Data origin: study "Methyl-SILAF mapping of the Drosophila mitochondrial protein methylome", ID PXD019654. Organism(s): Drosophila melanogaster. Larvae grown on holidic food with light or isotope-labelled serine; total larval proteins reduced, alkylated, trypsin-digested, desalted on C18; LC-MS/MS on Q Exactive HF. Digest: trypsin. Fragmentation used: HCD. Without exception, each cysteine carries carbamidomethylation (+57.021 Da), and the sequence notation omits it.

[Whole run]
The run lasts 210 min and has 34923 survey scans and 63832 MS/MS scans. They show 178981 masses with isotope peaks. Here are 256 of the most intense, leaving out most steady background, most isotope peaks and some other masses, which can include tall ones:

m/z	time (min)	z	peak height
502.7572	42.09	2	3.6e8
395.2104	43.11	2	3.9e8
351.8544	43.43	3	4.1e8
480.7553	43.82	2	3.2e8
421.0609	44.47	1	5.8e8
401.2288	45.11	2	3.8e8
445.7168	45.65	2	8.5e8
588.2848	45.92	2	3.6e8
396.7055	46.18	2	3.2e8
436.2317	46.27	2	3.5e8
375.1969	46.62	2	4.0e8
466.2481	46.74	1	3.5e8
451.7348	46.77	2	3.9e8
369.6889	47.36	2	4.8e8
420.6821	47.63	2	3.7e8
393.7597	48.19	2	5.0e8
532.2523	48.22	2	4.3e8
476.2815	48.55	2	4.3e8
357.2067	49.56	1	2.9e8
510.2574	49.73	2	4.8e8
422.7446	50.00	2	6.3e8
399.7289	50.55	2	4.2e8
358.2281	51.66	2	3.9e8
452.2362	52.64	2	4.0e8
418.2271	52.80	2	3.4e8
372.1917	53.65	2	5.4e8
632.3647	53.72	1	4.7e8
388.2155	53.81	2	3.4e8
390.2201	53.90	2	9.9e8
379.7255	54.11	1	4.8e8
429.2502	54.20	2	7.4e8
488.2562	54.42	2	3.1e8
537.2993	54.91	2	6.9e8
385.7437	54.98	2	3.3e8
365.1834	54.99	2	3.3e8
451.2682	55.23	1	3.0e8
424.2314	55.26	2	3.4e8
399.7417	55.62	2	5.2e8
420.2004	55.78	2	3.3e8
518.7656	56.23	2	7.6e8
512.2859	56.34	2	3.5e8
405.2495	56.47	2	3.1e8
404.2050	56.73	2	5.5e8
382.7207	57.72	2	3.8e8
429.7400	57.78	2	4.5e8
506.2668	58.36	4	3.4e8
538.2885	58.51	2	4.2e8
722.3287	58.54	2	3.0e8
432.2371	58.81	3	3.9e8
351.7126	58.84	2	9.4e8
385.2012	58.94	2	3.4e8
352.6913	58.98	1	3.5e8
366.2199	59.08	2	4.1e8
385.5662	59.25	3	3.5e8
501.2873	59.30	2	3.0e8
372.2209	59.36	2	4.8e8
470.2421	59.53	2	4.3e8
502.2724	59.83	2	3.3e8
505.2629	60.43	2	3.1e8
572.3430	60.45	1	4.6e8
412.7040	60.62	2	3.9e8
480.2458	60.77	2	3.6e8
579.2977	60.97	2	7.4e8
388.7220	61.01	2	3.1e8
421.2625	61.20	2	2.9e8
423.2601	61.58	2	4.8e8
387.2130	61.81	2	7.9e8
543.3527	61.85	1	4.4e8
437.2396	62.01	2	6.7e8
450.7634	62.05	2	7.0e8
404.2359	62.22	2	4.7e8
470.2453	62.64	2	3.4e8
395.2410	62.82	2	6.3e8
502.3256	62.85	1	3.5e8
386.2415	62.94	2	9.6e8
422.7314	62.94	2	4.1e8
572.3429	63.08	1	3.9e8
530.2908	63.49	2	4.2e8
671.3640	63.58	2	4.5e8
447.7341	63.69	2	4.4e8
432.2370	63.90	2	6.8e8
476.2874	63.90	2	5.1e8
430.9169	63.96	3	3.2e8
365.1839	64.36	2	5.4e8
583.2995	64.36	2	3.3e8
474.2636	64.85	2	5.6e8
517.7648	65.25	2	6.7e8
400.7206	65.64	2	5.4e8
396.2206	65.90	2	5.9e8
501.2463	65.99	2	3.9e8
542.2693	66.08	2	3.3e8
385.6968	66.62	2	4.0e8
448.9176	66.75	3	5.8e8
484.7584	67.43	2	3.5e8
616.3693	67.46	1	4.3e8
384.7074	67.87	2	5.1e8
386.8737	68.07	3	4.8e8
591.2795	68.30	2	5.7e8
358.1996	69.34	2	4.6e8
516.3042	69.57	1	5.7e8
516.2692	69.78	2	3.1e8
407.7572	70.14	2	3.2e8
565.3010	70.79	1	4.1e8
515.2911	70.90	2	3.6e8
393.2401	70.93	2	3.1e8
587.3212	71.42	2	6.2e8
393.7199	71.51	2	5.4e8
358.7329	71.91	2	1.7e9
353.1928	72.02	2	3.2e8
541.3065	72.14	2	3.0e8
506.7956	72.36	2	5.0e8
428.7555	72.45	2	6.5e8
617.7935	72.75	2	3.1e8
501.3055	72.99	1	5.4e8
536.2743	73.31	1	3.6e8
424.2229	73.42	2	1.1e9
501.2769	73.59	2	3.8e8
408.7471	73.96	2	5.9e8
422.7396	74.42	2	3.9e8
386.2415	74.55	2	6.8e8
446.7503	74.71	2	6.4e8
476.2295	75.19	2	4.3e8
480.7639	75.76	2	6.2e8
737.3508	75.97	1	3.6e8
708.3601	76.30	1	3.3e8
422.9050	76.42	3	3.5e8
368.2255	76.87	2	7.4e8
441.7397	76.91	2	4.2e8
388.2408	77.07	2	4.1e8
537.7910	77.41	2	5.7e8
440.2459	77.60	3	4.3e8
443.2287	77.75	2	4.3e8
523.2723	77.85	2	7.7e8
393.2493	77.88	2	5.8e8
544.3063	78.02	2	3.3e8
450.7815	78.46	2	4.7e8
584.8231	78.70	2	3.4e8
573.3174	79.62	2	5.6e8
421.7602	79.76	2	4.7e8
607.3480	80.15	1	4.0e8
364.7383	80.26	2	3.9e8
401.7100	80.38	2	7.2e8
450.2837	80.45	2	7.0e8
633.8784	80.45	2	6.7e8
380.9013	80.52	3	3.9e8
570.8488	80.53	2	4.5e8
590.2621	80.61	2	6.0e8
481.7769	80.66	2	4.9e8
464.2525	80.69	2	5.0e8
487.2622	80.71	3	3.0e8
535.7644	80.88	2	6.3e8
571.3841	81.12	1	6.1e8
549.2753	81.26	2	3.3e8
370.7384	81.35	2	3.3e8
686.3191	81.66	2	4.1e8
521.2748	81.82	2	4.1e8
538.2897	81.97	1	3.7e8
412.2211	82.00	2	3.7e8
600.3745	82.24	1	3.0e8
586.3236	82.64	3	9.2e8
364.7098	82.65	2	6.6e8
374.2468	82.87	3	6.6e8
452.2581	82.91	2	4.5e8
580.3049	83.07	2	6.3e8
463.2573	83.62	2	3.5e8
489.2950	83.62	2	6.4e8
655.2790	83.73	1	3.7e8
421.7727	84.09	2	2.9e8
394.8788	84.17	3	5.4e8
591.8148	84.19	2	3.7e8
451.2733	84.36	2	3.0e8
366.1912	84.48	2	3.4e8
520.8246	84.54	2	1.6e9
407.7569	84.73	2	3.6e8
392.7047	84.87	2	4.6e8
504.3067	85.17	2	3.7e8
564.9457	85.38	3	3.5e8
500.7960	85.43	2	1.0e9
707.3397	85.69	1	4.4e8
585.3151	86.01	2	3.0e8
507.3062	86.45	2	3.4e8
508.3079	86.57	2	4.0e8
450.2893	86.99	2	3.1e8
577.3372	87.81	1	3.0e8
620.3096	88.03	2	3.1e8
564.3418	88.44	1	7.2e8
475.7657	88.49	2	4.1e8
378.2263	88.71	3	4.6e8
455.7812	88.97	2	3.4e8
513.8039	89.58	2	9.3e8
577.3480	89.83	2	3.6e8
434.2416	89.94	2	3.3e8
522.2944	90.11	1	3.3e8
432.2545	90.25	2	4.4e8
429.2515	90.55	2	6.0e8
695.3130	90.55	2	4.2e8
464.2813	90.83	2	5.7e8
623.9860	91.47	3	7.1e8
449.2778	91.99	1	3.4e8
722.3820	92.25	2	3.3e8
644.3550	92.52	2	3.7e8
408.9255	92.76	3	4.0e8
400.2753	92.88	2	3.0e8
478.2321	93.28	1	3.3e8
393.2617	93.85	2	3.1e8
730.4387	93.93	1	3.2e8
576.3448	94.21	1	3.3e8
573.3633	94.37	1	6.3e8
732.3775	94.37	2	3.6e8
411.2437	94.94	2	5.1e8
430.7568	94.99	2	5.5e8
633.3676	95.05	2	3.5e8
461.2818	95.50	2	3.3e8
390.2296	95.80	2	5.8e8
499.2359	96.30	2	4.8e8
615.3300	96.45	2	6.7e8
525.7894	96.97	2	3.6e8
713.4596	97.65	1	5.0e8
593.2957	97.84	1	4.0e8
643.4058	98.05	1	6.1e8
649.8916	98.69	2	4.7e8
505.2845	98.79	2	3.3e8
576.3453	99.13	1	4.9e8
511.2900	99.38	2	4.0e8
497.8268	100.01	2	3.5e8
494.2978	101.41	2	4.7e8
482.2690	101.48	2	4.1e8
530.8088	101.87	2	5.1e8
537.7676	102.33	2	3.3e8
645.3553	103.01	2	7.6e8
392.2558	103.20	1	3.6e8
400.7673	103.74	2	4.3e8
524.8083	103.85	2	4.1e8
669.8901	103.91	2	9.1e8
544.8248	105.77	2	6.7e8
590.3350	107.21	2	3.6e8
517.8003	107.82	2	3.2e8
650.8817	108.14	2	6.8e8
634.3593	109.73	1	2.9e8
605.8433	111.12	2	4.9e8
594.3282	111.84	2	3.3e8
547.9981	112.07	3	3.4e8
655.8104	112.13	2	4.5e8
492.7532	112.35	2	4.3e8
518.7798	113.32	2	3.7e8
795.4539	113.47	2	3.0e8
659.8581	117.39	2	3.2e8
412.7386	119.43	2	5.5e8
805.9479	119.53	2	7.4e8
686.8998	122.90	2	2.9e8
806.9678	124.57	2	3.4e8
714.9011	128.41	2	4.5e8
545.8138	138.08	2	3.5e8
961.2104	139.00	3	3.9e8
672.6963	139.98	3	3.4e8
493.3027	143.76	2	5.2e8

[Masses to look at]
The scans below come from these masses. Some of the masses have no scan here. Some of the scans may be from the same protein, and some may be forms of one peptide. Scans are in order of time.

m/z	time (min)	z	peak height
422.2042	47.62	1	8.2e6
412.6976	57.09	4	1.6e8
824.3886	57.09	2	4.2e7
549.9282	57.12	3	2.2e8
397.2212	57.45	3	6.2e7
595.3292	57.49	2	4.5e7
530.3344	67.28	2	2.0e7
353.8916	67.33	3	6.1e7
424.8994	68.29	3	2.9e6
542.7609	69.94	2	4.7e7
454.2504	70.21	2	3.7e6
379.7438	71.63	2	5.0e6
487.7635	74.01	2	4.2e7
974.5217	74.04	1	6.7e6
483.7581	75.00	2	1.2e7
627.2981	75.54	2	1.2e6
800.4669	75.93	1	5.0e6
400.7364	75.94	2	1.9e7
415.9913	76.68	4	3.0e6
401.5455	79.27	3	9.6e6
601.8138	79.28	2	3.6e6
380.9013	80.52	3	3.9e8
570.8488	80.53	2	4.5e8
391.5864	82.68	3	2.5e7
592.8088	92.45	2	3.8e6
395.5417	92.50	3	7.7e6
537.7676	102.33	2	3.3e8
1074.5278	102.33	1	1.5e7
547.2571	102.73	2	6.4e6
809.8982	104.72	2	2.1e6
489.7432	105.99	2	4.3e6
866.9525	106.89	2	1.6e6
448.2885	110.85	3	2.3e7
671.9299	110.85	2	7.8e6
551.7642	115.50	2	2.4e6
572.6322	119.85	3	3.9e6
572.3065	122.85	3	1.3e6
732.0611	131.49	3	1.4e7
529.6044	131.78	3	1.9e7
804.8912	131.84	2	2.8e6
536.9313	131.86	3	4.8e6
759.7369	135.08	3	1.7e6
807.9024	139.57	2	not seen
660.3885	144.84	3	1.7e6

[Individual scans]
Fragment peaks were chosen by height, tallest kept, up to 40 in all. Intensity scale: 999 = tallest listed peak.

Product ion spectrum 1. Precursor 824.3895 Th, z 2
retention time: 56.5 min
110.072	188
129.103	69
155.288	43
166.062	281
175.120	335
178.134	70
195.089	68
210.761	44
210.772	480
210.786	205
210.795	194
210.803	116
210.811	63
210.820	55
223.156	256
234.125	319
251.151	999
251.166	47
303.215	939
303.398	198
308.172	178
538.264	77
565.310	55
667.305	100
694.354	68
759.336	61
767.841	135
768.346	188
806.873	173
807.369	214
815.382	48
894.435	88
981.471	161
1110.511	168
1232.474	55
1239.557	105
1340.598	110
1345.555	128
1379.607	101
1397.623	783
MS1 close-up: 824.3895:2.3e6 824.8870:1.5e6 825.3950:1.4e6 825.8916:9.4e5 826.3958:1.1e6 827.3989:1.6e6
Proposed peptide: LHGTEESAEEFDKR
Confidence: 99%
Other possibilities: nothing close
From: Cytochrome c oxidase subunit 5A, mitochondrial (COX5A, Q94514)
Annotated peaks: [(251.151, "b_2"), (303.215, "y_2"), (1397.623, "y_12"), (175.120, "y_1"), (223.156, "a_2"), (807.369, "b_8-18"), (110.072, "immonium H"), (768.346, "y_13^2+ 13C"), (308.172, "b_3"), (1110.511, "y_9"), (981.471, "y_8"), (767.841, "y_13^2+"), (1345.555, "b_12"), (1340.598, "y_11"), (1239.557, "y_10"), (1379.607, "y_12-18"), (667.305, "b_6"), (894.435, "y_7"), (538.264, "b_5"), (195.089, "HG internal"), (694.354, "y_5"), (759.336, "y_13-17^2+"), (565.310, "y_4"), (815.382, "prec-18^2+")]

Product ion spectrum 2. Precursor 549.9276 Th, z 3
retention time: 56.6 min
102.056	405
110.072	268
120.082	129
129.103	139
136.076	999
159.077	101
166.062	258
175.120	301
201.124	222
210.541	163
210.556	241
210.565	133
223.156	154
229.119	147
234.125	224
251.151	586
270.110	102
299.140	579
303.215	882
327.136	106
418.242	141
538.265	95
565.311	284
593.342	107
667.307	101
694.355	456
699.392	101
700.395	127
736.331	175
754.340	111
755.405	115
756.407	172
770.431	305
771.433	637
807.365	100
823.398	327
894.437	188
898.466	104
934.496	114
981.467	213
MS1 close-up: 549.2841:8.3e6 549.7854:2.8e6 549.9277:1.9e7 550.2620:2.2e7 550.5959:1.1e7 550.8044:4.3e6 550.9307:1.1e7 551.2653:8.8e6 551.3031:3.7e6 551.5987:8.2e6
The same neutral mass as scan 1, at another charge and at about the same time. The peaks in common include scan 1's b_5, b_6, y_1, y_2, y_4, y_5, y_7 and y_8.
Proposed peptide: LHGTEESAEEFDKR
Confidence: 99%
Other possibilities: nothing close
From: Cytochrome c oxidase subunit 5A, mitochondrial (COX5A, Q94514)
Annotated peaks: [(303.215, "y_2"), (251.151, "b_2"), (694.355, "y_5"), (102.056, "immonium E"), (823.398, "y_6"), (175.120, "y_1"), (565.311, "y_4"), (110.072, "immonium H"), (981.467, "y_8"), (894.437, "y_7"), (736.331, "b_7-18"), (223.156, "a_2"), (418.242, "y_3"), (120.082, "immonium F"), (754.340, "b_7"), (667.307, "b_6"), (159.077, "GT internal"), (807.365, "b_8-18"), (538.265, "b_5")]

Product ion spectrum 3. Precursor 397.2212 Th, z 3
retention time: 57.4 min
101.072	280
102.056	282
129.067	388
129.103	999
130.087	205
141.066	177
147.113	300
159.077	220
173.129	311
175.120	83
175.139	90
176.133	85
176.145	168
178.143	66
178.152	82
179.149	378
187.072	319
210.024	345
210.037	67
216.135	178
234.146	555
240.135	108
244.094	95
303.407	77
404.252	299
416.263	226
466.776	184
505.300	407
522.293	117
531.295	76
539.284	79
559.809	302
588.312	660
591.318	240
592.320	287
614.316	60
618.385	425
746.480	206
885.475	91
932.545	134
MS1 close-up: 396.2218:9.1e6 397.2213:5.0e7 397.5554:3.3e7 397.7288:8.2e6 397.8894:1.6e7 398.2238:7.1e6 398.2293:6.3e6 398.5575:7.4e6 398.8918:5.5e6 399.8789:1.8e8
Proposed peptide: AGEGEKLTGLSK
Confidence: 99%
Other possibilities: nothing close
From: Neb-cGP, isoform A (Neb-cGP, Q9W2U8)
Annotated peaks: [(129.103, "y_1-18"), (234.146, "y_2"), (618.385, "y_6"), (505.300, "y_5"), (129.067, "b_2"), (187.072, "GE internal"), (559.809, "y_11^2+"), (147.113, "y_1"), (404.252, "y_4"), (102.056, "immonium E"), (101.072, "a_2"), (159.077, "TG internal"), (746.480, "y_7"), (130.087, "y_1-17"), (466.776, "y_9^2+"), (216.135, "y_2-18"), (141.066, "TG-18 internal"), (932.545, "y_9"), (522.293, "y_10-18^2+"), (244.094, "GEG internal"), (531.295, "y_10^2+")]

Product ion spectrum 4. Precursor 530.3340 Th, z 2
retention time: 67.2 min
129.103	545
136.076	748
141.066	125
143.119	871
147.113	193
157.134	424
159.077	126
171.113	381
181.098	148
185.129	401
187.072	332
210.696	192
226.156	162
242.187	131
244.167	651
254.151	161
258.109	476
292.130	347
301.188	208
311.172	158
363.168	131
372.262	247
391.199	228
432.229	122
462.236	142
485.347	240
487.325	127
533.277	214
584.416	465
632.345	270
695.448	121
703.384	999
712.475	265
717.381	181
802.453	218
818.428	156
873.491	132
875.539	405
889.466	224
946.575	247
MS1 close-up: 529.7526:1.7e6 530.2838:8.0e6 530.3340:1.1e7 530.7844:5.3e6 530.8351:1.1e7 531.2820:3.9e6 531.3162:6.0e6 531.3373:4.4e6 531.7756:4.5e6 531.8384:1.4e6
Proposed peptide: IAYQVLKPK
Confidence: 99%
Other possibilities: nothing close
From: Neb-cGP, isoform A (Neb-cGP, Q9W2U8)
Annotated peaks: [(136.076, "immonium Y"), (244.167, "y_2"), (129.103, "y_1-18"), (584.416, "y_5"), (157.134, "a_2"), (875.539, "y_7"), (185.129, "b_2"), (712.475, "y_6"), (372.262, "y_3"), (946.575, "y_8"), (485.347, "y_4"), (391.199, "YQV internal"), (147.113, "y_1"), (226.156, "y_2-18"), (462.236, "AYQV internal"), (363.168, "AYQ internal"), (695.448, "y_6-17")]

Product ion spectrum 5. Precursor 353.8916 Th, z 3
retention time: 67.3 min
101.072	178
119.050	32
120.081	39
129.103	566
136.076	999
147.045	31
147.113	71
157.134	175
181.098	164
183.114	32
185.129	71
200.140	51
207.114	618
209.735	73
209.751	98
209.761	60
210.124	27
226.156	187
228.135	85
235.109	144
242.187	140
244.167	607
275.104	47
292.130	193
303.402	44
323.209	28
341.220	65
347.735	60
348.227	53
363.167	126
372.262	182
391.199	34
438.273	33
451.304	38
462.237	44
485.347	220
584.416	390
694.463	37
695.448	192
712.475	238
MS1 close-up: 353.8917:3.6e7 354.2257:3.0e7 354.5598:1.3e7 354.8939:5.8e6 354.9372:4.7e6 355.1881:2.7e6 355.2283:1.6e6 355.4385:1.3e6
Same neutral mass as scan 4, in a different charge state and at about the same time. Shared peaks include that scan's b_2, y_1, y_2, y_3, y_4, y_5 and y_6.
Proposed peptide: IAYQVLKPK
Confidence: 99%
Other possibilities: nothing close
From: Neb-cGP, isoform A (Neb-cGP, Q9W2U8)
Annotated peaks: [(136.076, "immonium Y"), (207.114, "AY-28 internal"), (244.167, "y_2"), (129.103, "y_1-18"), (584.416, "y_5"), (712.475, "y_6"), (485.347, "y_4"), (292.130, "YQ internal"), (695.448, "y_6-17"), (226.156, "y_2-18"), (372.262, "y_3"), (101.072, "immonium Q"), (157.134, "a_2"), (235.109, "AY internal"), (242.187, "LK internal"), (363.167, "AYQ internal"), (228.135, "QV internal"), (185.129, "b_2"), (147.113, "y_1"), (341.220, "QVL internal"), (348.227, "y_6-17^2+"), (200.140, "QV-28 internal"), (462.237, "AYQV internal"), (391.199, "YQV internal"), (438.273, "y_7^2+")]

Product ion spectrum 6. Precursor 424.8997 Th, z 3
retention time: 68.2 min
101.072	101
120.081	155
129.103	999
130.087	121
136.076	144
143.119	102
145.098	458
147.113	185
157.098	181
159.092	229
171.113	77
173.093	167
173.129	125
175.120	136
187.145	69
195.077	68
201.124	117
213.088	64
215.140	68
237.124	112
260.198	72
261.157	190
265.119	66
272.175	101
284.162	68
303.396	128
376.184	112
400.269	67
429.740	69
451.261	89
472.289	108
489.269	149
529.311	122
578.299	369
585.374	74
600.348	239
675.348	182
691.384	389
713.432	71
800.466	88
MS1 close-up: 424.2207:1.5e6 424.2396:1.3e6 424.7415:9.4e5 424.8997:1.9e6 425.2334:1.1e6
Proposed peptide: EELTSLAEKPR
Confidence: 90%
Other possibilities: nothing close
From: Carbohydrate kinase PfkB domain-containing protein (Dmel\CG2794, Q9VPR3)
Annotated peaks: [(600.348, "y_5"), (175.120, "y_1"), (529.311, "y_4"), (272.175, "y_2"), (451.261, "y_8^2+"), (800.466, "y_7"), (713.432, "y_6"), (400.269, "y_3")]

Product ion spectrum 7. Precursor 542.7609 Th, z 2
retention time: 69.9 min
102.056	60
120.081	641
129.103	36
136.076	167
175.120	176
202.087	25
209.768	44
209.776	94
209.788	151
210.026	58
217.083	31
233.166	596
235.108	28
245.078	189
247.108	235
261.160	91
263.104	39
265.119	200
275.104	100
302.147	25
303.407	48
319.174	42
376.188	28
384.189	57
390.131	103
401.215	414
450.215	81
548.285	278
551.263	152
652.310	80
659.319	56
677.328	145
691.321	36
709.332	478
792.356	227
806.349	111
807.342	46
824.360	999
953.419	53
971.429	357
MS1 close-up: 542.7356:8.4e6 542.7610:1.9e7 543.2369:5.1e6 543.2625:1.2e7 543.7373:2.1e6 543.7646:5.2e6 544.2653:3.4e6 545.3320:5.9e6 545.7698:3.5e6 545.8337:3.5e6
Proposed peptide: IFN(+0.98)GTTMSGR
Confidence: 99%
Other possibilities: nothing close
From: Neb-cGP, isoform A (Neb-cGP, Q9W2U8)
Annotated peaks: [(824.360, "y_8"), (120.081, "immonium F"), (233.166, "a_2"), (709.332, "y_7"), (971.429, "y_9"), (175.120, "y_1"), (551.263, "y_5"), (806.349, "y_8-18"), (261.160, "b_2"), (450.215, "y_4"), (652.310, "y_6"), (953.419, "y_9-18"), (319.174, "y_3"), (263.104, "FN(+0.98) internal"), (691.321, "y_7-18"), (376.188, "b_3"), (235.108, "FN(+0.98)-28 internal"), (302.147, "y_3-17")]

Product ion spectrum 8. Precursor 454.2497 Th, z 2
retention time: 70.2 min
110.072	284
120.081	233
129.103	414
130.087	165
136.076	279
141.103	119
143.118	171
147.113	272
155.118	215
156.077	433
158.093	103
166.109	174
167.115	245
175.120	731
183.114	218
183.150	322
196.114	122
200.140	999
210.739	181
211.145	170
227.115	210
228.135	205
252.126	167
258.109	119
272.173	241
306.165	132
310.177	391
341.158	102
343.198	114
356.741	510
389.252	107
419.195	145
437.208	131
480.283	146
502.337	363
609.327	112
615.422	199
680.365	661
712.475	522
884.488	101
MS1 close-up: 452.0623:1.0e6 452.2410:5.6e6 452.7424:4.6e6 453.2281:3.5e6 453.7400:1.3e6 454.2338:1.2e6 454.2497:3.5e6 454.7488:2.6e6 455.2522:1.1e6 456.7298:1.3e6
Proposed peptide: NIAEGIYK
Confidence: 99%
Other possibilities: nothing close
From: Carbohydrate kinase PfkB domain-containing protein (Dmel\CG2794, Q9VPR3)
Annotated peaks: [(200.140, "a_2"), (680.365, "y_6"), (129.103, "y_1-18"), (310.177, "y_2"), (136.076, "immonium Y"), (147.113, "y_1"), (228.135, "b_2"), (130.087, "y_1-17"), (480.283, "y_4"), (258.109, "AEG internal"), (609.327, "y_5")]

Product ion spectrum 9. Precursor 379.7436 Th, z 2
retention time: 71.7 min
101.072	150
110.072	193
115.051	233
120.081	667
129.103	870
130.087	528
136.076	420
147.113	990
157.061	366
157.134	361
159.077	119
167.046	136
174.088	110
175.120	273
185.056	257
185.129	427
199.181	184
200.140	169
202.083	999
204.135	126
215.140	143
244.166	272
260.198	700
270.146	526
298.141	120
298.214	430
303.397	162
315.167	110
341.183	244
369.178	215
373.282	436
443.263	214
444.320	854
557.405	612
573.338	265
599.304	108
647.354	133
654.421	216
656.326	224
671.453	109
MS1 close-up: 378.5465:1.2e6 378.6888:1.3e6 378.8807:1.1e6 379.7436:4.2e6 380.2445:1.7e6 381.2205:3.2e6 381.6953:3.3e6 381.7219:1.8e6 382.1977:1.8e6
Proposed peptide: SNIALIK
Confidence: 99%
Other possibilities: nothing close
From: Carbohydrate kinase PfkB domain-containing protein (Dmel\CG2794, Q9VPR3)
Annotated peaks: [(202.083, "b_2"), (147.113, "y_1"), (129.103, "y_1-18"), (444.320, "y_4"), (260.198, "y_2"), (557.405, "y_5"), (130.087, "y_1-17"), (373.282, "y_3"), (298.214, "IAL internal"), (185.129, "IA internal"), (157.134, "IA-28 internal"), (185.056, "b_2-17"), (654.421, "y_6-17"), (369.178, "b_4-17"), (298.141, "b_3-17"), (315.167, "b_3"), (174.088, "a_2"), (671.453, "y_6")]

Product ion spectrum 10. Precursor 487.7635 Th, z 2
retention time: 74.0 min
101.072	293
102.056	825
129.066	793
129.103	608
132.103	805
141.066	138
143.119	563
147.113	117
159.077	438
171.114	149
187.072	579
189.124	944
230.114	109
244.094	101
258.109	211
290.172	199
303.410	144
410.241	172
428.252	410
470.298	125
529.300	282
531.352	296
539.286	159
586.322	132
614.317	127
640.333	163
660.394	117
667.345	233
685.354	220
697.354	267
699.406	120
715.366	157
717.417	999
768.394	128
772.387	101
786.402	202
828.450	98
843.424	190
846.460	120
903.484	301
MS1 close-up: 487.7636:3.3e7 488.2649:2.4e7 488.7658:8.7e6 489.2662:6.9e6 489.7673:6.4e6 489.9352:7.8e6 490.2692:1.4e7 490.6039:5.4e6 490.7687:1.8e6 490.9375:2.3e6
Compared with scan 3, this peptide measures about 215.13 Da lighter. The peaks in common include scan 3's b_2. Shifted by that mass: scan 3's y_4 to 189.124 (y_2 here), y_5 to 290.172 (y_3 here), y_7 to 531.352 (y_5 here), y_9 to 717.417 (y_7 here).
Proposed peptide: AGEGEKLTGL
Confidence: 99%
Other possibilities: nothing close
From: Neb-cGP, isoform A (Neb-cGP, Q9W2U8)
Annotated peaks: [(717.417, "y_7"), (189.124, "y_2"), (102.056, "immonium E"), (132.103, "y_1"), (129.066, "b_2"), (187.072, "GE internal"), (159.077, "TG internal"), (428.252, "GEKL internal"), (903.484, "y_9"), (531.352, "y_5"), (101.072, "a_2"), (667.345, "b_7-18"), (685.354, "b_7"), (258.109, "b_3"), (786.402, "b_8"), (290.172, "y_3"), (843.424, "b_9"), (171.114, "y_2-18"), (141.066, "TG-18 internal"), (768.394, "b_8-18"), (699.406, "y_7-18"), (846.460, "y_8"), (660.394, "y_6"), (230.114, "a_3"), (244.094, "GEG internal"), (828.450, "y_8-18")]

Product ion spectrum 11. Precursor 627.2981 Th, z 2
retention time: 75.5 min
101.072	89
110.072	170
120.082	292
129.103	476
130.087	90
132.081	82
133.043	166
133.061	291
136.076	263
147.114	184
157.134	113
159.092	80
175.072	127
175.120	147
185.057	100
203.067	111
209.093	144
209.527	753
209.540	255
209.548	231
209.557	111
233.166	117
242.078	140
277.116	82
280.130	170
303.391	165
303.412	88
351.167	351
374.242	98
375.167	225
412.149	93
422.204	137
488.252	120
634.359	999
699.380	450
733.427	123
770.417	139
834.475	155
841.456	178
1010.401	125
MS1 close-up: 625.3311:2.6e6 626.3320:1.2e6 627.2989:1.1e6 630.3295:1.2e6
Proposed peptide: DSGCTVPYNLK
Confidence: 99%
Other possibilities: nothing close
From: Carbohydrate kinase PfkB domain-containing protein (Dmel\CG2794, Q9VPR3)
Annotated peaks: [(634.359, "y_5"), (129.103, "y_1-18"), (136.076, "immonium Y"), (375.167, "PYN internal"), (147.114, "y_1"), (133.043, "immonium C(cam)"), (834.475, "y_7"), (242.078, "b_3-18"), (175.072, "a_2"), (733.427, "y_6"), (488.252, "PYNL internal"), (203.067, "b_2"), (185.057, "b_2-18"), (374.242, "y_3"), (130.087, "y_1-17")]

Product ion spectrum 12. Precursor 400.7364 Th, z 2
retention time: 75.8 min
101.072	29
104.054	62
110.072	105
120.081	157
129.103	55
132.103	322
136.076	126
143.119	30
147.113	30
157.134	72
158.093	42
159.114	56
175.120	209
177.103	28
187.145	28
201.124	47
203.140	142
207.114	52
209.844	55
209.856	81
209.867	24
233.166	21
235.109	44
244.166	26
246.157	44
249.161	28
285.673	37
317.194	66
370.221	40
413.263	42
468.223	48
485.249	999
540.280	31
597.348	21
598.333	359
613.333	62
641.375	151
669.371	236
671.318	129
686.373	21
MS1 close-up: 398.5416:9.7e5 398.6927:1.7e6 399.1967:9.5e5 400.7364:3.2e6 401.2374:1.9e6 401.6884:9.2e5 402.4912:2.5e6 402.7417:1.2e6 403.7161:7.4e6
Proposed peptide: RVNDIAL
Confidence: 90%
Other possibilities: nothing close
From: Cytochrome c oxidase subunit 5A, mitochondrial (COX5A, Q94514)
Annotated peaks: [(485.249, "b_4"), (598.333, "b_5"), (132.103, "y_1"), (669.371, "b_6"), (641.375, "a_6"), (203.140, "y_2"), (468.223, "b_4-17"), (370.221, "b_3")]

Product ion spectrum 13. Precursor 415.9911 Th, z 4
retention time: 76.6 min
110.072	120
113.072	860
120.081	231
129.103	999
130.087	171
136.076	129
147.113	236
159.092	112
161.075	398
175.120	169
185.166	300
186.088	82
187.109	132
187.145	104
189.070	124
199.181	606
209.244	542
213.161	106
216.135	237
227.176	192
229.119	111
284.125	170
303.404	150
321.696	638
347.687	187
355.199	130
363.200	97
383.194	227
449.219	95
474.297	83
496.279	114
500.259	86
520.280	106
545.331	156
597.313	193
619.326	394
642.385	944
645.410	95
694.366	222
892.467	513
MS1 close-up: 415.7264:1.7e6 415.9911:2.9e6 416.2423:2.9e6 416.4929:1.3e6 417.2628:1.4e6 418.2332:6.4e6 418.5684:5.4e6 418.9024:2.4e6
Proposed peptide: LLLDVSKPTPPHSTR
Confidence: 99%
Other possibilities: nothing close
From: Carbohydrate kinase PfkB domain-containing protein (Dmel\CG2794, Q9VPR3)
Annotated peaks: [(199.181, "a_2"), (892.467, "y_8"), (694.366, "y_6"), (597.313, "y_5"), (227.176, "b_2"), (347.687, "y_6^2+"), (175.120, "y_1"), (110.072, "immonium H"), (496.279, "b_14^3+"), (363.200, "y_3"), (500.259, "y_4")]

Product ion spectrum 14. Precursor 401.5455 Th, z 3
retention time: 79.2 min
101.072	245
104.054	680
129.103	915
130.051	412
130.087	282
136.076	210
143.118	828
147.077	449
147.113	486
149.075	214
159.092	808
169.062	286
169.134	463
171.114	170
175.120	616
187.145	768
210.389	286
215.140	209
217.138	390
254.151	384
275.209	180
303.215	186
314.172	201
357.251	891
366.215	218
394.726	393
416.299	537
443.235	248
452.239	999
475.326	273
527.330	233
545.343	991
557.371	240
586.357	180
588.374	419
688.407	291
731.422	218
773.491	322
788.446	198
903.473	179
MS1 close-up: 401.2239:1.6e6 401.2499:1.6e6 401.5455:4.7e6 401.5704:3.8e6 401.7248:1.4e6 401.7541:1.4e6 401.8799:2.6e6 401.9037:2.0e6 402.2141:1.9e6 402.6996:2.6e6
Proposed peptide: EGIDGWEIRK
Confidence: 99%
Other possibilities: nothing close
From: Cytochrome c oxidase subunit 5A, mitochondrial (COX5A, Q94514)
Annotated peaks: [(452.239, "y_7^2+"), (545.343, "y_4"), (129.103, "y_1-18"), (159.092, "immonium W"), (416.299, "y_3"), (147.113, "y_1"), (394.726, "y_6^2+"), (169.062, "b_2-18"), (130.087, "y_1-17"), (443.235, "y_7-18^2+"), (527.330, "y_4-18"), (731.422, "y_5"), (366.215, "y_5^2+"), (788.446, "y_6"), (303.215, "y_2"), (903.473, "y_7")]

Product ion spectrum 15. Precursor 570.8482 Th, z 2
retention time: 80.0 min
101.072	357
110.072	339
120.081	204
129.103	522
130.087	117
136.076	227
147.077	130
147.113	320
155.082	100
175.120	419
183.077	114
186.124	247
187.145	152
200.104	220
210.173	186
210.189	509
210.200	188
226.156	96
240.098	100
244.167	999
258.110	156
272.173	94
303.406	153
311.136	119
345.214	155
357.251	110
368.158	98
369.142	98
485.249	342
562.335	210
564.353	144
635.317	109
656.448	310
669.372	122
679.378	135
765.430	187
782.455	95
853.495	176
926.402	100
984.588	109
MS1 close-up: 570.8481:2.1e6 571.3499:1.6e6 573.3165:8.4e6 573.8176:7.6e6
Proposed peptide: RVNDIALAIR
Confidence: 99%
Other possibilities: nothing close
From: Cytochrome c oxidase subunit 5A, mitochondrial (COX5A, Q94514)
Annotated peaks: [(175.120, "y_1"), (485.249, "b_4"), (656.448, "y_6"), (562.335, "prec-17^2+"), (765.430, "b_7-17"), (853.495, "b_8"), (669.372, "b_6"), (984.588, "y_9"), (782.455, "b_7")]

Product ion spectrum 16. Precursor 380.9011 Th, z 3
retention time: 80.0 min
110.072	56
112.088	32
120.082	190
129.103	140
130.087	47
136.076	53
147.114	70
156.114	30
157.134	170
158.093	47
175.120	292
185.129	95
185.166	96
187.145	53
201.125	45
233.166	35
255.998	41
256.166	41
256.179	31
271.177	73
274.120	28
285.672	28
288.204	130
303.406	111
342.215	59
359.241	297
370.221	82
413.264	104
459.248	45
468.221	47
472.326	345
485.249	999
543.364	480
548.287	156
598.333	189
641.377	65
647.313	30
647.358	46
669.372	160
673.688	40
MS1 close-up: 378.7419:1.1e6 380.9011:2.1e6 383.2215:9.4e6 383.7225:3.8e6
The same neutral mass as scan 15, in a different charge state and at about the same time. Shared peaks include that scan's b_4, b_6 and y_1.
Proposed peptide: RVNDIALAIR
Confidence: 99%
Other possibilities: nothing close
From: Cytochrome c oxidase subunit 5A, mitochondrial (COX5A, Q94514)
Annotated peaks: [(485.249, "b_4"), (543.364, "y_5"), (472.326, "y_4"), (359.241, "y_3"), (175.120, "y_1"), (598.333, "b_5"), (157.134, "IA-28 internal"), (669.372, "b_6"), (288.204, "y_2"), (185.129, "IA internal"), (370.221, "b_3"), (271.177, "y_2-17"), (641.377, "a_6"), (342.215, "y_3-17"), (158.093, "y_1-17"), (468.221, "b_4-17"), (256.166, "ALA internal"), (112.088, "immonium R-17"), (256.179, "b_2")]

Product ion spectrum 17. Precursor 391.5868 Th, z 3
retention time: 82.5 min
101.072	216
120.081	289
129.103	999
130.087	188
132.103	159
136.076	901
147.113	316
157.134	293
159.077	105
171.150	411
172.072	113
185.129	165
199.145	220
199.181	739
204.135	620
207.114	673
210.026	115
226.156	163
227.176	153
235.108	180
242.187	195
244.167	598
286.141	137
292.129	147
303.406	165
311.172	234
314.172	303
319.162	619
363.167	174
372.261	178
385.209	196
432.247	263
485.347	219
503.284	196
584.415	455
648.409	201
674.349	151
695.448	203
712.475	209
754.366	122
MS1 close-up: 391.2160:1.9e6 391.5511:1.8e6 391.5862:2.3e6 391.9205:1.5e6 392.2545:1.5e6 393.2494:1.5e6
Relative to scan 4, this peptide measures about 113.09 Da heavier. Recurring here: scan 4's y_1, y_2, y_3, y_4, y_5 and y_6.
Proposed peptide: LIAYQVLKPK
Confidence: 99%
Other possibilities: nothing close
From: Neb-cGP, isoform A (Neb-cGP, Q9W2U8)
Annotated peaks: [(129.103, "y_1-18"), (136.076, "immonium Y"), (199.181, "a_2"), (244.167, "y_2"), (584.415, "y_5"), (147.113, "y_1"), (485.347, "y_4"), (101.072, "immonium Q"), (712.475, "y_6"), (695.448, "y_6-17"), (130.087, "y_1-17"), (372.261, "y_3"), (363.167, "AYQ internal"), (226.156, "y_2-18"), (227.176, "b_2")]

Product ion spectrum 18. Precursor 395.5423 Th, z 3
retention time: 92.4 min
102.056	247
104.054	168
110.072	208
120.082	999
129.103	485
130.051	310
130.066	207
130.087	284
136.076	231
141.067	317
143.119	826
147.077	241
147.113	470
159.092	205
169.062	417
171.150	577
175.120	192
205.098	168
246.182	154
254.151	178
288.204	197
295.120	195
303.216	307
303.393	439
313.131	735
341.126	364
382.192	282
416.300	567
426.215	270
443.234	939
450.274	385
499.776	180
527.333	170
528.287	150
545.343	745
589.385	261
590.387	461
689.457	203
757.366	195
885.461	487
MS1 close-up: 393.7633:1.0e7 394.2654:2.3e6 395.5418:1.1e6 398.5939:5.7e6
Relative to scan 14, the neutral mass is about 18.01 Da lighter. Recurring here: that scan's y_1, y_2, y_3 and y_4. Moved by the same mass, divided by the ion's charge: scan 14's y_7 to 885.461, y_7^2+ to 443.234.
Proposed peptide: EGID(-18.01)GWEIRK
Confidence: 85%
Other possibilities: nothing close
From: Cytochrome c oxidase subunit 5A, mitochondrial (COX5A, Q94514)
Annotated peaks: [(443.234, "y_7^2+"), (545.343, "y_4"), (416.300, "y_3"), (885.461, "y_7"), (129.103, "y_1-18"), (147.113, "y_1"), (169.062, "b_2-18"), (341.126, "D(-18.01)GW internal"), (303.216, "y_2"), (130.087, "y_1-17"), (102.056, "a_1"), (159.092, "immonium W"), (499.776, "y_8^2+"), (527.333, "y_4-18"), (528.287, "y_9^2+")]

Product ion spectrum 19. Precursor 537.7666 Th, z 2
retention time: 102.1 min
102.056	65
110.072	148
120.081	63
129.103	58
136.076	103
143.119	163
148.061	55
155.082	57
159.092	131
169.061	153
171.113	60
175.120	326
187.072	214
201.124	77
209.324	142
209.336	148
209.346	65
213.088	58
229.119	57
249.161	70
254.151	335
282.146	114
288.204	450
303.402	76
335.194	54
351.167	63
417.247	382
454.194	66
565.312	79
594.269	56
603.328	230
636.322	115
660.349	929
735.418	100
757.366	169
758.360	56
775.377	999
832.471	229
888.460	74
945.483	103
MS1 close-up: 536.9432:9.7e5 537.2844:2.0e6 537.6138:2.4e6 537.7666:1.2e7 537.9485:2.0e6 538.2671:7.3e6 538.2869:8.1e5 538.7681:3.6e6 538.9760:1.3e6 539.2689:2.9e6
Relative to scan 14, the neutral mass is about 128.10 Da lighter. Shifted by that mass: scan 14's y_2 to 175.120 (y_1 here), y_3 to 288.204 (y_2 here), y_4 to 417.247 (y_3 here), y_5 to 603.328 (y_4 here), y_6 to 660.349 (y_5 here).
Proposed peptide: EGIDGWEIR
Confidence: 99%
Other possibilities: nothing close
From: Cytochrome c oxidase subunit 5A, mitochondrial (COX5A, Q94514)
Annotated peaks: [(775.377, "y_6"), (660.349, "y_5"), (288.204, "y_2"), (417.247, "y_3"), (175.120, "y_1"), (603.328, "y_4"), (187.072, "b_2"), (757.366, "y_6-18"), (143.119, "GI-28 internal"), (169.061, "b_2-18"), (159.092, "immonium W"), (282.146, "b_3-18"), (945.483, "y_8"), (201.124, "ID-28 internal"), (888.460, "y_7"), (454.194, "b_5-18"), (102.056, "a_1"), (171.113, "GI internal"), (229.119, "ID internal")]

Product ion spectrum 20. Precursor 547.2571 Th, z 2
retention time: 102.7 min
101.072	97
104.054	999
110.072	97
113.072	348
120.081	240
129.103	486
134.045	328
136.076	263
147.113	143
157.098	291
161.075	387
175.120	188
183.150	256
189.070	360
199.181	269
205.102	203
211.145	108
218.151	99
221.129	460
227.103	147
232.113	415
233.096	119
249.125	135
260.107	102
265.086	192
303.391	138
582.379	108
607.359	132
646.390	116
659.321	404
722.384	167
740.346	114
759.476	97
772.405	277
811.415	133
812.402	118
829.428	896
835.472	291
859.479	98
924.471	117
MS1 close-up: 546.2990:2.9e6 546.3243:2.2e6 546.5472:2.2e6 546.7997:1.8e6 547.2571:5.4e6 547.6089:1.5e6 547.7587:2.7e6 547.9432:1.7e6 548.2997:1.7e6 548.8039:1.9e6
Proposed peptide: KGMNDLLGMD
Confidence: 85%
Other possibilities: nothing close
From: Cytochrome c oxidase subunit 5A, mitochondrial (COX5A, Q94514)
Annotated peaks: [(104.054, "immonium M"), (829.428, "b_8"), (659.321, "b_6"), (134.045, "y_1"), (772.405, "b_7"), (265.086, "y_2"), (811.415, "b_8-18"), (812.402, "b_8-17")]

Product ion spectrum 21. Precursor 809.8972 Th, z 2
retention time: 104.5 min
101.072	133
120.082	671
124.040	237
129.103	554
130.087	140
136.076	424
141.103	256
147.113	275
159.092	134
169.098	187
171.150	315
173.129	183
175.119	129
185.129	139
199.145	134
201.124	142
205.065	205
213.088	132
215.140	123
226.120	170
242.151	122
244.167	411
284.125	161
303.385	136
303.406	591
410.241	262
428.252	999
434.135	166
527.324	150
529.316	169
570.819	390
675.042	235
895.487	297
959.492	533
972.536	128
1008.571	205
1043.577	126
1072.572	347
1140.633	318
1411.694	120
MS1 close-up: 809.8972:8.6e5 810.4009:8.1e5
Proposed peptide: GM(+15.99)NDLLGM(+15.99)DLVPSPK
Confidence: 99%
Other possibilities: nothing close
From: Cytochrome c oxidase subunit 5A, mitochondrial (COX5A, Q94514)
Annotated peaks: [(428.252, "y_4"), (129.103, "y_1-18"), (959.492, "y_9"), (244.167, "y_2"), (1072.572, "y_10"), (895.487, "y_9-64"), (147.113, "y_1"), (410.241, "y_4-18"), (205.065, "b_2"), (1008.571, "y_10-64"), (434.135, "b_4"), (527.324, "y_5"), (130.087, "y_1-17")]

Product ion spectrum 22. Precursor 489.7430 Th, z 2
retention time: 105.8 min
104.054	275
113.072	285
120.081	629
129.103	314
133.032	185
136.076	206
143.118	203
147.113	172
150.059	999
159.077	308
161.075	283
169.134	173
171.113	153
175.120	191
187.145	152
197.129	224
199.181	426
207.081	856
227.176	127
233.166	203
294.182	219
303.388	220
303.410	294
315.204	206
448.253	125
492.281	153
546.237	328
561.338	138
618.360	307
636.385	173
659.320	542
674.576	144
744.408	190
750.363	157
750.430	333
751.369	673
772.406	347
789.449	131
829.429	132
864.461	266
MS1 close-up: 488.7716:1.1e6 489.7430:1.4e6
Compared with scan 20, the neutral mass is about 115.03 Da lighter. The peaks in common include scan 20's b_6, b_7 and b_8. Shifted by that mass: scan 20's y_2 to 150.059 (y_1 here).
Proposed peptide: KGMNDLLGM
Confidence: 98%
Other possibilities: nothing close
From: Cytochrome c oxidase subunit 5A, mitochondrial (COX5A, Q94514)
Annotated peaks: [(150.059, "y_1"), (207.081, "y_2"), (659.320, "b_6"), (772.406, "b_7"), (546.237, "b_5"), (104.054, "immonium M"), (744.408, "a_7"), (829.429, "b_8")]

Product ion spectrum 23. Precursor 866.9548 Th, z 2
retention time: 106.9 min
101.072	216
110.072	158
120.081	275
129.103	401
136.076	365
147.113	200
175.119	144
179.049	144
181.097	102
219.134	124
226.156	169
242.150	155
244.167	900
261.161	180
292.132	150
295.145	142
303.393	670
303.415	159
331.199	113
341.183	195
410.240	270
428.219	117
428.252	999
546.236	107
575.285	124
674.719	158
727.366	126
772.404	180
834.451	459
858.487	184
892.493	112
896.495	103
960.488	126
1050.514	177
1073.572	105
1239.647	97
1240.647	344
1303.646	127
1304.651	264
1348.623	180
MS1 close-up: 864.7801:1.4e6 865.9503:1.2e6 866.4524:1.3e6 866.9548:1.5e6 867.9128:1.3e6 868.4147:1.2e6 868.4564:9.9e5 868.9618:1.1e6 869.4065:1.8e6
Proposed peptide: KGMNDLLGM(+15.99)DLVPSPK at M+2
Confidence: 90%
Other possibilities: nothing close
From: Cytochrome c oxidase subunit 5A, mitochondrial (COX5A, Q94514)
Annotated peaks: [(428.252, "y_4"), (244.167, "y_2"), (129.103, "y_1-18"), (1240.647, "b_12-64 13C"), (410.240, "y_4-18"), (1304.651, "b_12 13C"), (147.113, "y_1"), (772.404, "b_7"), (226.156, "y_2-18"), (1303.646, "b_12"), (331.199, "y_3"), (546.236, "b_5"), (1239.647, "b_12-64")]

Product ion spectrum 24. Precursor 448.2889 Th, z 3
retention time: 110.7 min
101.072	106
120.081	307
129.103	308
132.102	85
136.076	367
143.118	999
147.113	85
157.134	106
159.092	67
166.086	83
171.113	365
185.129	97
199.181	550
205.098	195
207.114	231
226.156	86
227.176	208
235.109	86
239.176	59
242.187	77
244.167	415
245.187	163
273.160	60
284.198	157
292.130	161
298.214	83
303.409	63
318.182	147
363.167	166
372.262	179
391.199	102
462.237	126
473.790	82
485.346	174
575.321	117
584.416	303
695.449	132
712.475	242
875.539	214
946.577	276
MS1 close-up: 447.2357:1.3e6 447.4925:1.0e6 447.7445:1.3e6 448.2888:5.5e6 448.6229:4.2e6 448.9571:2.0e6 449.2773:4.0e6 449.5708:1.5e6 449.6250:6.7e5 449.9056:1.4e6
Relative to scan 17, this peptide measures about 170.11 Da heavier. Recurring here: that scan's y_1, y_2, y_3, y_4, y_5 and y_6.
Proposed peptide: GLLIAYQVLKPK
Confidence: 99%
Other possibilities: nothing close
From: Neb-cGP, isoform A (Neb-cGP, Q9W2U8)
Annotated peaks: [(143.118, "a_2"), (199.181, "LL-28 internal"), (244.167, "y_2"), (136.076, "immonium Y"), (171.113, "b_2"), (129.103, "y_1-18"), (584.416, "y_5"), (946.577, "y_8"), (712.475, "y_6"), (207.114, "AY-28 internal"), (875.539, "y_7"), (227.176, "LL internal"), (372.262, "y_3"), (485.346, "y_4"), (363.167, "AYQ internal"), (292.130, "YQ internal"), (284.198, "b_3"), (695.449, "y_6-17"), (462.237, "AYQV internal"), (157.134, "IA-28 internal"), (101.072, "immonium Q"), (391.199, "YQV internal"), (185.129, "IA internal"), (235.109, "AY internal"), (226.156, "y_2-18"), (147.113, "y_1"), (298.214, "LIA internal"), (473.790, "y_8^2+"), (242.187, "LK internal")]

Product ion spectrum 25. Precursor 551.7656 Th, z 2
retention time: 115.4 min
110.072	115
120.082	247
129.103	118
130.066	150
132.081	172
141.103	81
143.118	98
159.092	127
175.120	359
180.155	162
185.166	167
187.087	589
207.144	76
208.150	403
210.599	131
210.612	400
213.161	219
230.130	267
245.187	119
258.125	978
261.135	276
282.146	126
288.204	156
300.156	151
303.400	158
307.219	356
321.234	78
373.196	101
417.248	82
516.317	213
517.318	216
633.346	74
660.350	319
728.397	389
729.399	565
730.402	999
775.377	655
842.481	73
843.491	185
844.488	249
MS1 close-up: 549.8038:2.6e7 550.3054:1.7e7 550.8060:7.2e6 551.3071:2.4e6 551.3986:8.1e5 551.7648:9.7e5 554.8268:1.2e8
Against scan 19, the neutral mass is about 28.00 Da heavier. Recurring here: scan 19's y_1, y_2, y_3, y_5 and y_6.
Proposed peptide: (+27.99)-EGIDGWEIR
Confidence: 75%
Other possibilities: nothing close
From: Cytochrome c oxidase subunit 5A, mitochondrial (COX5A, Q94514), if the peptide is right
Annotated peaks: [(775.377, "y_6"), (175.120, "y_1"), (660.350, "y_5"), (288.204, "y_2"), (300.156, "a_3"), (159.092, "immonium W"), (417.248, "y_3")]

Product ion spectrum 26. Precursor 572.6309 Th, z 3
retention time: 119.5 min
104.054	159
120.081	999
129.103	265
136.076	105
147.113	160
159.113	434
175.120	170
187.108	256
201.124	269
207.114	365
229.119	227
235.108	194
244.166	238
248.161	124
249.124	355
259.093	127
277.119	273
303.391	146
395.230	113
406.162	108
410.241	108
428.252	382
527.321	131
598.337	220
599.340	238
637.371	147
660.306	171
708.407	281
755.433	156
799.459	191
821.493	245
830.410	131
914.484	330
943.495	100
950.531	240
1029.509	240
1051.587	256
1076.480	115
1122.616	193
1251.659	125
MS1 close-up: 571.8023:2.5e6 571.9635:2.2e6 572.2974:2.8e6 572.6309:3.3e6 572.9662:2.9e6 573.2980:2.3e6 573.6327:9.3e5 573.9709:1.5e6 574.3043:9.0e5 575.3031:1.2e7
Against scan 21, this peptide measures about 97.09 Da heavier. Recurring here: scan 21's y_1, y_2, y_4 and y_5.
Proposed peptide: KGMN(+0.98)DLLGMDLVPSPK
Confidence: 85%
Other possibilities: nothing close
From: Cytochrome c oxidase subunit 5A, mitochondrial (COX5A, Q94514)
Annotated peaks: [(428.252, "y_4"), (129.103, "y_1-18"), (244.166, "y_2"), (660.306, "b_6"), (147.113, "y_1"), (104.054, "immonium M"), (755.433, "y_7"), (830.410, "b_8"), (527.321, "y_5"), (1076.480, "b_10"), (410.241, "y_4-18"), (943.495, "y_9")]

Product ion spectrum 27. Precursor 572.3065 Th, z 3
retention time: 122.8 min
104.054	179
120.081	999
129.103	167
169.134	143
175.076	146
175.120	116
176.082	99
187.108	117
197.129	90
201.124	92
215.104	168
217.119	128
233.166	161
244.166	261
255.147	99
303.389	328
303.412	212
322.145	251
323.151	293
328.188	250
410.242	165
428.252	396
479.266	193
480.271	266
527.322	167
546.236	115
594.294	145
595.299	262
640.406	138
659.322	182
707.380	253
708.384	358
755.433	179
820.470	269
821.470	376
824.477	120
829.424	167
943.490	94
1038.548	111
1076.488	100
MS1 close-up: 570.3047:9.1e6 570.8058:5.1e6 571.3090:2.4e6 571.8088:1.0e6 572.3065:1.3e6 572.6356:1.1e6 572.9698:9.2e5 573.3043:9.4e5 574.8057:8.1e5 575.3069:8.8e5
Relative to scan 26, the neutral mass is about 0.97 Da lighter. Recurring here: that scan's y_2, y_4, y_5, y_7 and y_9. Shifted by that mass: scan 26's b_6 to 659.322, b_8 to 829.424.
Proposed peptide: KGMNDLLGMDLVPSPK
Confidence: 90%
Other possibilities: nothing close
From: Cytochrome c oxidase subunit 5A, mitochondrial (COX5A, Q94514)
Annotated peaks: [(428.252, "y_4"), (244.166, "y_2"), (328.188, "DLV internal"), (659.322, "b_6"), (104.054, "immonium M"), (755.433, "y_7"), (527.322, "y_5"), (129.103, "y_1-18"), (829.424, "b_8"), (410.242, "y_4-18"), (640.406, "y_6"), (546.236, "b_5"), (943.490, "y_9")]

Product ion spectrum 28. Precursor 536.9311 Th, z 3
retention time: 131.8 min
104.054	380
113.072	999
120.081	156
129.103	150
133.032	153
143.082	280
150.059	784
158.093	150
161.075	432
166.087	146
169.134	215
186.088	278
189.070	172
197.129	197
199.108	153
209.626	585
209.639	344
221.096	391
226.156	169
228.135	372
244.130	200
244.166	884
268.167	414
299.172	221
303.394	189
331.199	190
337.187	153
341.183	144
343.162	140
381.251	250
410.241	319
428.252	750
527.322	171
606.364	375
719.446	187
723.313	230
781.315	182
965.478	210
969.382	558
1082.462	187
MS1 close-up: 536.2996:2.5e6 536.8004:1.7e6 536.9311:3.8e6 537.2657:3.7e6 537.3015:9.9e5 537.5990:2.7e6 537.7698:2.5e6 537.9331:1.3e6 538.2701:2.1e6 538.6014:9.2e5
Relative to scan 21, the neutral mass is about 10.01 Da lighter. Recurring here: scan 21's y_2, y_4 and y_5.
Proposed peptide: GMNDLLGMDLVPSPK plus a sodium ion in place of a proton (+21.982 Da), site not determined
Confidence: 90%
Other possibilities: nothing close
From: Cytochrome c oxidase subunit 5A, mitochondrial (COX5A, Q94514)
Annotated peaks: [(244.166, "y_2"), (428.252, "y_4"), (969.382, "b_9"), (161.075, "a_2"), (104.054, "immonium M"), (410.241, "y_4-18"), (965.478, "y_9"), (331.199, "y_3"), (1082.462, "b_10"), (189.070, "b_2"), (527.322, "y_5"), (226.156, "y_2-18"), (129.103, "y_1-18"), (343.162, "NDL internal")]

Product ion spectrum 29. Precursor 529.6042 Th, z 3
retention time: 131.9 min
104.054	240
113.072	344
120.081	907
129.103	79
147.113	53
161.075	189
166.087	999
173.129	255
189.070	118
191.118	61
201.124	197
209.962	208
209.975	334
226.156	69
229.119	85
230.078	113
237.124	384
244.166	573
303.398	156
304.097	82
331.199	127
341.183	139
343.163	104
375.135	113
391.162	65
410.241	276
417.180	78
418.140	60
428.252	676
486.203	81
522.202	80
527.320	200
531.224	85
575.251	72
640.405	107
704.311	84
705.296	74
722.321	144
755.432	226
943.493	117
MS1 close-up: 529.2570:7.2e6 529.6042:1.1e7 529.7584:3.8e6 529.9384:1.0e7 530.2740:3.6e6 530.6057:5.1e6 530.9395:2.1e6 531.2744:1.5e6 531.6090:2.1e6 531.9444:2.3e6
Relative to scan 28, the neutral mass is about 21.98 Da lighter. Shared peaks include that scan's b_2, y_2, y_3, y_4 and y_5. Shifted by that mass: that scan's y_9 to 943.493.
Proposed peptide: GMNDLLGMDLVPSPK
Confidence: 99%
Other possibilities: nothing close
From: Cytochrome c oxidase subunit 5A, mitochondrial (COX5A, Q94514)
Annotated peaks: [(428.252, "y_4"), (244.166, "y_2"), (410.241, "y_4-18"), (104.054, "immonium M"), (755.432, "y_7"), (527.320, "y_5"), (161.075, "a_2"), (331.199, "y_3"), (189.070, "b_2"), (943.493, "y_9"), (640.405, "y_6"), (343.163, "NDL internal"), (531.224, "b_5"), (304.097, "GMD internal"), (129.103, "y_1-18"), (417.180, "LGMD internal"), (226.156, "y_2-18"), (418.140, "b_4"), (147.113, "y_1")]

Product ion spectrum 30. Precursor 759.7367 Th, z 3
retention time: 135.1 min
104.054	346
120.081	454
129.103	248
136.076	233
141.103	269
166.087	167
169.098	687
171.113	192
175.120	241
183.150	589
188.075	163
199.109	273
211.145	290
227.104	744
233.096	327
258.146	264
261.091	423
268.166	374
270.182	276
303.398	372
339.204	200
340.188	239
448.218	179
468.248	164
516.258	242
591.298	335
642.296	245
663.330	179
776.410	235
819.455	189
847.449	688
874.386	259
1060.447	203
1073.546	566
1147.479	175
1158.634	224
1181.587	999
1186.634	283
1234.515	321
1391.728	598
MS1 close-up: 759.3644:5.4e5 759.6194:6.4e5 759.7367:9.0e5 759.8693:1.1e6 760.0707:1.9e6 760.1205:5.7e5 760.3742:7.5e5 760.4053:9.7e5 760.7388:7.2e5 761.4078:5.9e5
Proposed peptide: MESGLVIGVPIPEEFAADKFK
Confidence: 60%
Other possibilities: nothing close
From: Carbohydrate kinase PfkB domain-containing protein (Dmel\CG2794, Q9VPR3), if the peptide is right
Annotated peaks: [(1181.587, "y_10"), (1391.728, "y_12"), (120.081, "immonium F"), (261.091, "b_2"), (104.054, "immonium M"), (591.298, "y_10^2+"), (233.096, "a_2"), (270.182, "GLV internal"), (258.146, "SGL internal"), (129.103, "y_1-18"), (340.188, "IPE internal")]

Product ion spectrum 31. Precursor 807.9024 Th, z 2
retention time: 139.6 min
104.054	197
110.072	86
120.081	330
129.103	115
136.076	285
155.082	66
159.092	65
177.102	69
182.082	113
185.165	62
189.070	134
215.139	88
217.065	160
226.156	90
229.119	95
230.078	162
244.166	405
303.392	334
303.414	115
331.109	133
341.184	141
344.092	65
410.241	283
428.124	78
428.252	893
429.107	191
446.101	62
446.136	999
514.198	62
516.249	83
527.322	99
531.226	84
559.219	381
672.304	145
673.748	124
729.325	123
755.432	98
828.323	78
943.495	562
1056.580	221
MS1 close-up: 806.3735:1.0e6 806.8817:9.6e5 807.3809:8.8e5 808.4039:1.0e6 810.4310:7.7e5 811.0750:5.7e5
Compared with scan 29, the neutral mass is about 28.00 Da heavier. Recurring here: scan 29's y_2, y_4, y_5, y_7 and y_9. Moved by the same mass: scan 29's b_2 to 217.065, b_4 to 446.136, b_5 to 559.219.
Proposed peptide: (+27.99)-GMNDLLGMDLVPSPK
Confidence: 85%
Other possibilities: nothing close
From: Cytochrome c oxidase subunit 5A, mitochondrial (COX5A, Q94514)
Annotated peaks: [(446.136, "b_4"), (428.252, "y_4"), (943.495, "y_9"), (244.166, "y_2"), (559.219, "b_5"), (410.241, "y_4-18"), (1056.580, "y_10"), (104.054, "immonium M"), (429.107, "b_4-17"), (230.078, "ND internal"), (217.065, "b_2"), (672.304, "b_6"), (189.070, "a_2"), (331.109, "b_3"), (729.325, "b_7"), (129.103, "y_1-18"), (527.322, "y_5"), (755.432, "y_7"), (229.119, "DL internal"), (226.156, "y_2-18"), (531.226, "a_5"), (428.124, "b_4-18")]

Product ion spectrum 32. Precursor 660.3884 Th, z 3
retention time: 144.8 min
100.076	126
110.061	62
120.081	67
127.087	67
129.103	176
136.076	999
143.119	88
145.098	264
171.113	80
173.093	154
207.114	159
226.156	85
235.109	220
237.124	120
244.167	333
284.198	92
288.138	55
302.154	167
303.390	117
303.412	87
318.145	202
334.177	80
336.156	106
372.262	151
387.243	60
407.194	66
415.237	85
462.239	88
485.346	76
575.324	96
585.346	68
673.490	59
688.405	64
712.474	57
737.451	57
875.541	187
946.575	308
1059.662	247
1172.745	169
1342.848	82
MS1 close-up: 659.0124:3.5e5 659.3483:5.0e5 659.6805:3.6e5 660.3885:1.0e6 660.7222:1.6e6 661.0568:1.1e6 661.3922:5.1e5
Relative to scan 24, the neutral mass is about 636.30 Da heavier. Shared peaks include scan 24's y_2, y_3, y_4, y_6, y_7 and y_8.
Proposed peptide: ATYAVMGLLIAYQVLKPK
Confidence: 99%
Other possibilities: nothing close
From: Neb-cGP, isoform A (Neb-cGP, Q9W2U8)
Annotated peaks: [(136.076, "immonium Y"), (244.167, "y_2"), (946.575, "y_8"), (145.098, "a_2"), (1059.662, "y_9"), (235.109, "YA internal"), (318.145, "b_3-18"), (875.541, "y_7"), (129.103, "y_1-18"), (1172.745, "y_10"), (302.154, "AVM internal"), (207.114, "YA-28 internal"), (173.093, "b_2"), (372.262, "y_3"), (336.156, "b_3"), (284.198, "y_5-17^2+"), (143.119, "AV-28 internal"), (462.239, "AYQV internal"), (415.237, "MGLL internal"), (226.156, "y_2-18"), (1342.848, "y_12"), (171.113, "AV internal"), (334.177, "YAV internal"), (485.346, "y_4"), (407.194, "b_4"), (712.474, "y_6"), (737.451, "y_13^2+"), (288.138, "VMG internal")]

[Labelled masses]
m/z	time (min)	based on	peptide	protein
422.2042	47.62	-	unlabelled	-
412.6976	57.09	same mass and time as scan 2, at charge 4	LHGTEESAEEFDKR	COX5A
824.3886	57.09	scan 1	LHGTEESAEEFDKR	COX5A
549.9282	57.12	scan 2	LHGTEESAEEFDKR	COX5A
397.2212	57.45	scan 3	AGEGEKLTGLSK	Neb-cGP
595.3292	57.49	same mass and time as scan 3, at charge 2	AGEGEKLTGLSK	Neb-cGP
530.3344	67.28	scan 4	IAYQVLKPK	Neb-cGP
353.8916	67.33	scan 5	IAYQVLKPK	Neb-cGP
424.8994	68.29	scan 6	EELTSLAEKPR	Carbohydrate kinase PfkB domain-containing protein (Q9VPR3)
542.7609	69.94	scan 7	IFN(+0.98)GTTMSGR	Neb-cGP
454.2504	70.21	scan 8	NIAEGIYK	Carbohydrate kinase PfkB domain-containing protein (Q9VPR3)
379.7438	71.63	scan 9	SNIALIK	Carbohydrate kinase PfkB domain-containing protein (Q9VPR3)
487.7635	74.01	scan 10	AGEGEKLTGL	Neb-cGP
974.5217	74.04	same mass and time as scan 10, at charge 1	AGEGEKLTGL	Neb-cGP
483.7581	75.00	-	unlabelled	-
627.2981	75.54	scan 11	DSGCTVPYNLK	Carbohydrate kinase PfkB domain-containing protein (Q9VPR3)
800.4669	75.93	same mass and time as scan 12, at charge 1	RVNDIAL	COX5A
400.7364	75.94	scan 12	RVNDIAL	COX5A
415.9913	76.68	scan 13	LLLDVSKPTPPHSTR	Carbohydrate kinase PfkB domain-containing protein (Q9VPR3)
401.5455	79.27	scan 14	EGIDGWEIRK	COX5A
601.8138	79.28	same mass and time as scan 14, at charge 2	EGIDGWEIRK	COX5A
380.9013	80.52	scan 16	RVNDIALAIR	COX5A
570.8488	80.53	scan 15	RVNDIALAIR	COX5A
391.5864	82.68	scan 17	LIAYQVLKPK	Neb-cGP
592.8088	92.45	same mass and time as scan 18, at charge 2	EGID(-18.01)GWEIRK	COX5A
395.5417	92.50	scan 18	EGID(-18.01)GWEIRK	COX5A
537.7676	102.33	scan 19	EGIDGWEIR	COX5A
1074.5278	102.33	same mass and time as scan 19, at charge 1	EGIDGWEIR	COX5A
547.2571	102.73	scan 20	KGMNDLLGMD	COX5A
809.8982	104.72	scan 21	GM(+15.99)NDLLGM(+15.99)DLVPSPK	COX5A
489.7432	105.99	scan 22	KGMNDLLGM	COX5A
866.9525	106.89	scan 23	KGMNDLLGM(+15.99)DLVPSPK at M+2	COX5A
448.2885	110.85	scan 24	GLLIAYQVLKPK	Neb-cGP
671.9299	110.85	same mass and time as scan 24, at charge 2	GLLIAYQVLKPK	Neb-cGP
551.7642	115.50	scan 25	(+27.99)-EGIDGWEIR (uncertain)	COX5A, if the peptide is right
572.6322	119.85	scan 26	KGMN(+0.98)DLLGMDLVPSPK	COX5A
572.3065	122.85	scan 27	KGMNDLLGMDLVPSPK	COX5A
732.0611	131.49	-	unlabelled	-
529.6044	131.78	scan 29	GMNDLLGMDLVPSPK	COX5A
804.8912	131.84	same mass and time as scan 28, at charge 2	GMNDLLGMDLVPSPK, carrying a sodium ion in place of a proton (+21.982 Da) at an undetermined site	COX5A
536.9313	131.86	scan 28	GMNDLLGMDLVPSPK with a sodium ion in place of a proton (+21.982 Da) (unlocalised)	COX5A
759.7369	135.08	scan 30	MESGLVIGVPIPEEFAADKFK (uncertain)	Carbohydrate kinase PfkB domain-containing protein (Q9VPR3), if the peptide is right
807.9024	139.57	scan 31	(+27.99)-GMNDLLGMDLVPSPK	COX5A
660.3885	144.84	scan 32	ATYAVMGLLIAYQVLKPK	Neb-cGP

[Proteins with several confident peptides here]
- Scans 1, 2, 12, 14, 15, 16, 18, 19, 20, 21, 22, 23, 26, 27, 28, 29 and 31: 9 peptides of Cytochrome c oxidase subunit 5A, mitochondrial (COX5A, Q94514). These scans cover residues 30-43, 51-75 and 86-95 of its 149 residues. Scan 25 may belong here too.
- Scans 3, 4, 5, 7, 10, 17, 24 and 32: 7 peptides of Neb-cGP, isoform A (Neb-cGP, Q9W2U8). These scans cover residues 2-23 and 29-46 of its 48 residues.
- Scans 6, 8, 9, 11 and 13: 5 peptides of Carbohydrate kinase PfkB domain-containing protein (Dmel\CG2794, Q9VPR3). These scans cover residues 96-106, 220-230, 308-314, 388-395 and 604-618 of its 700 residues. Scan 30 may belong here too.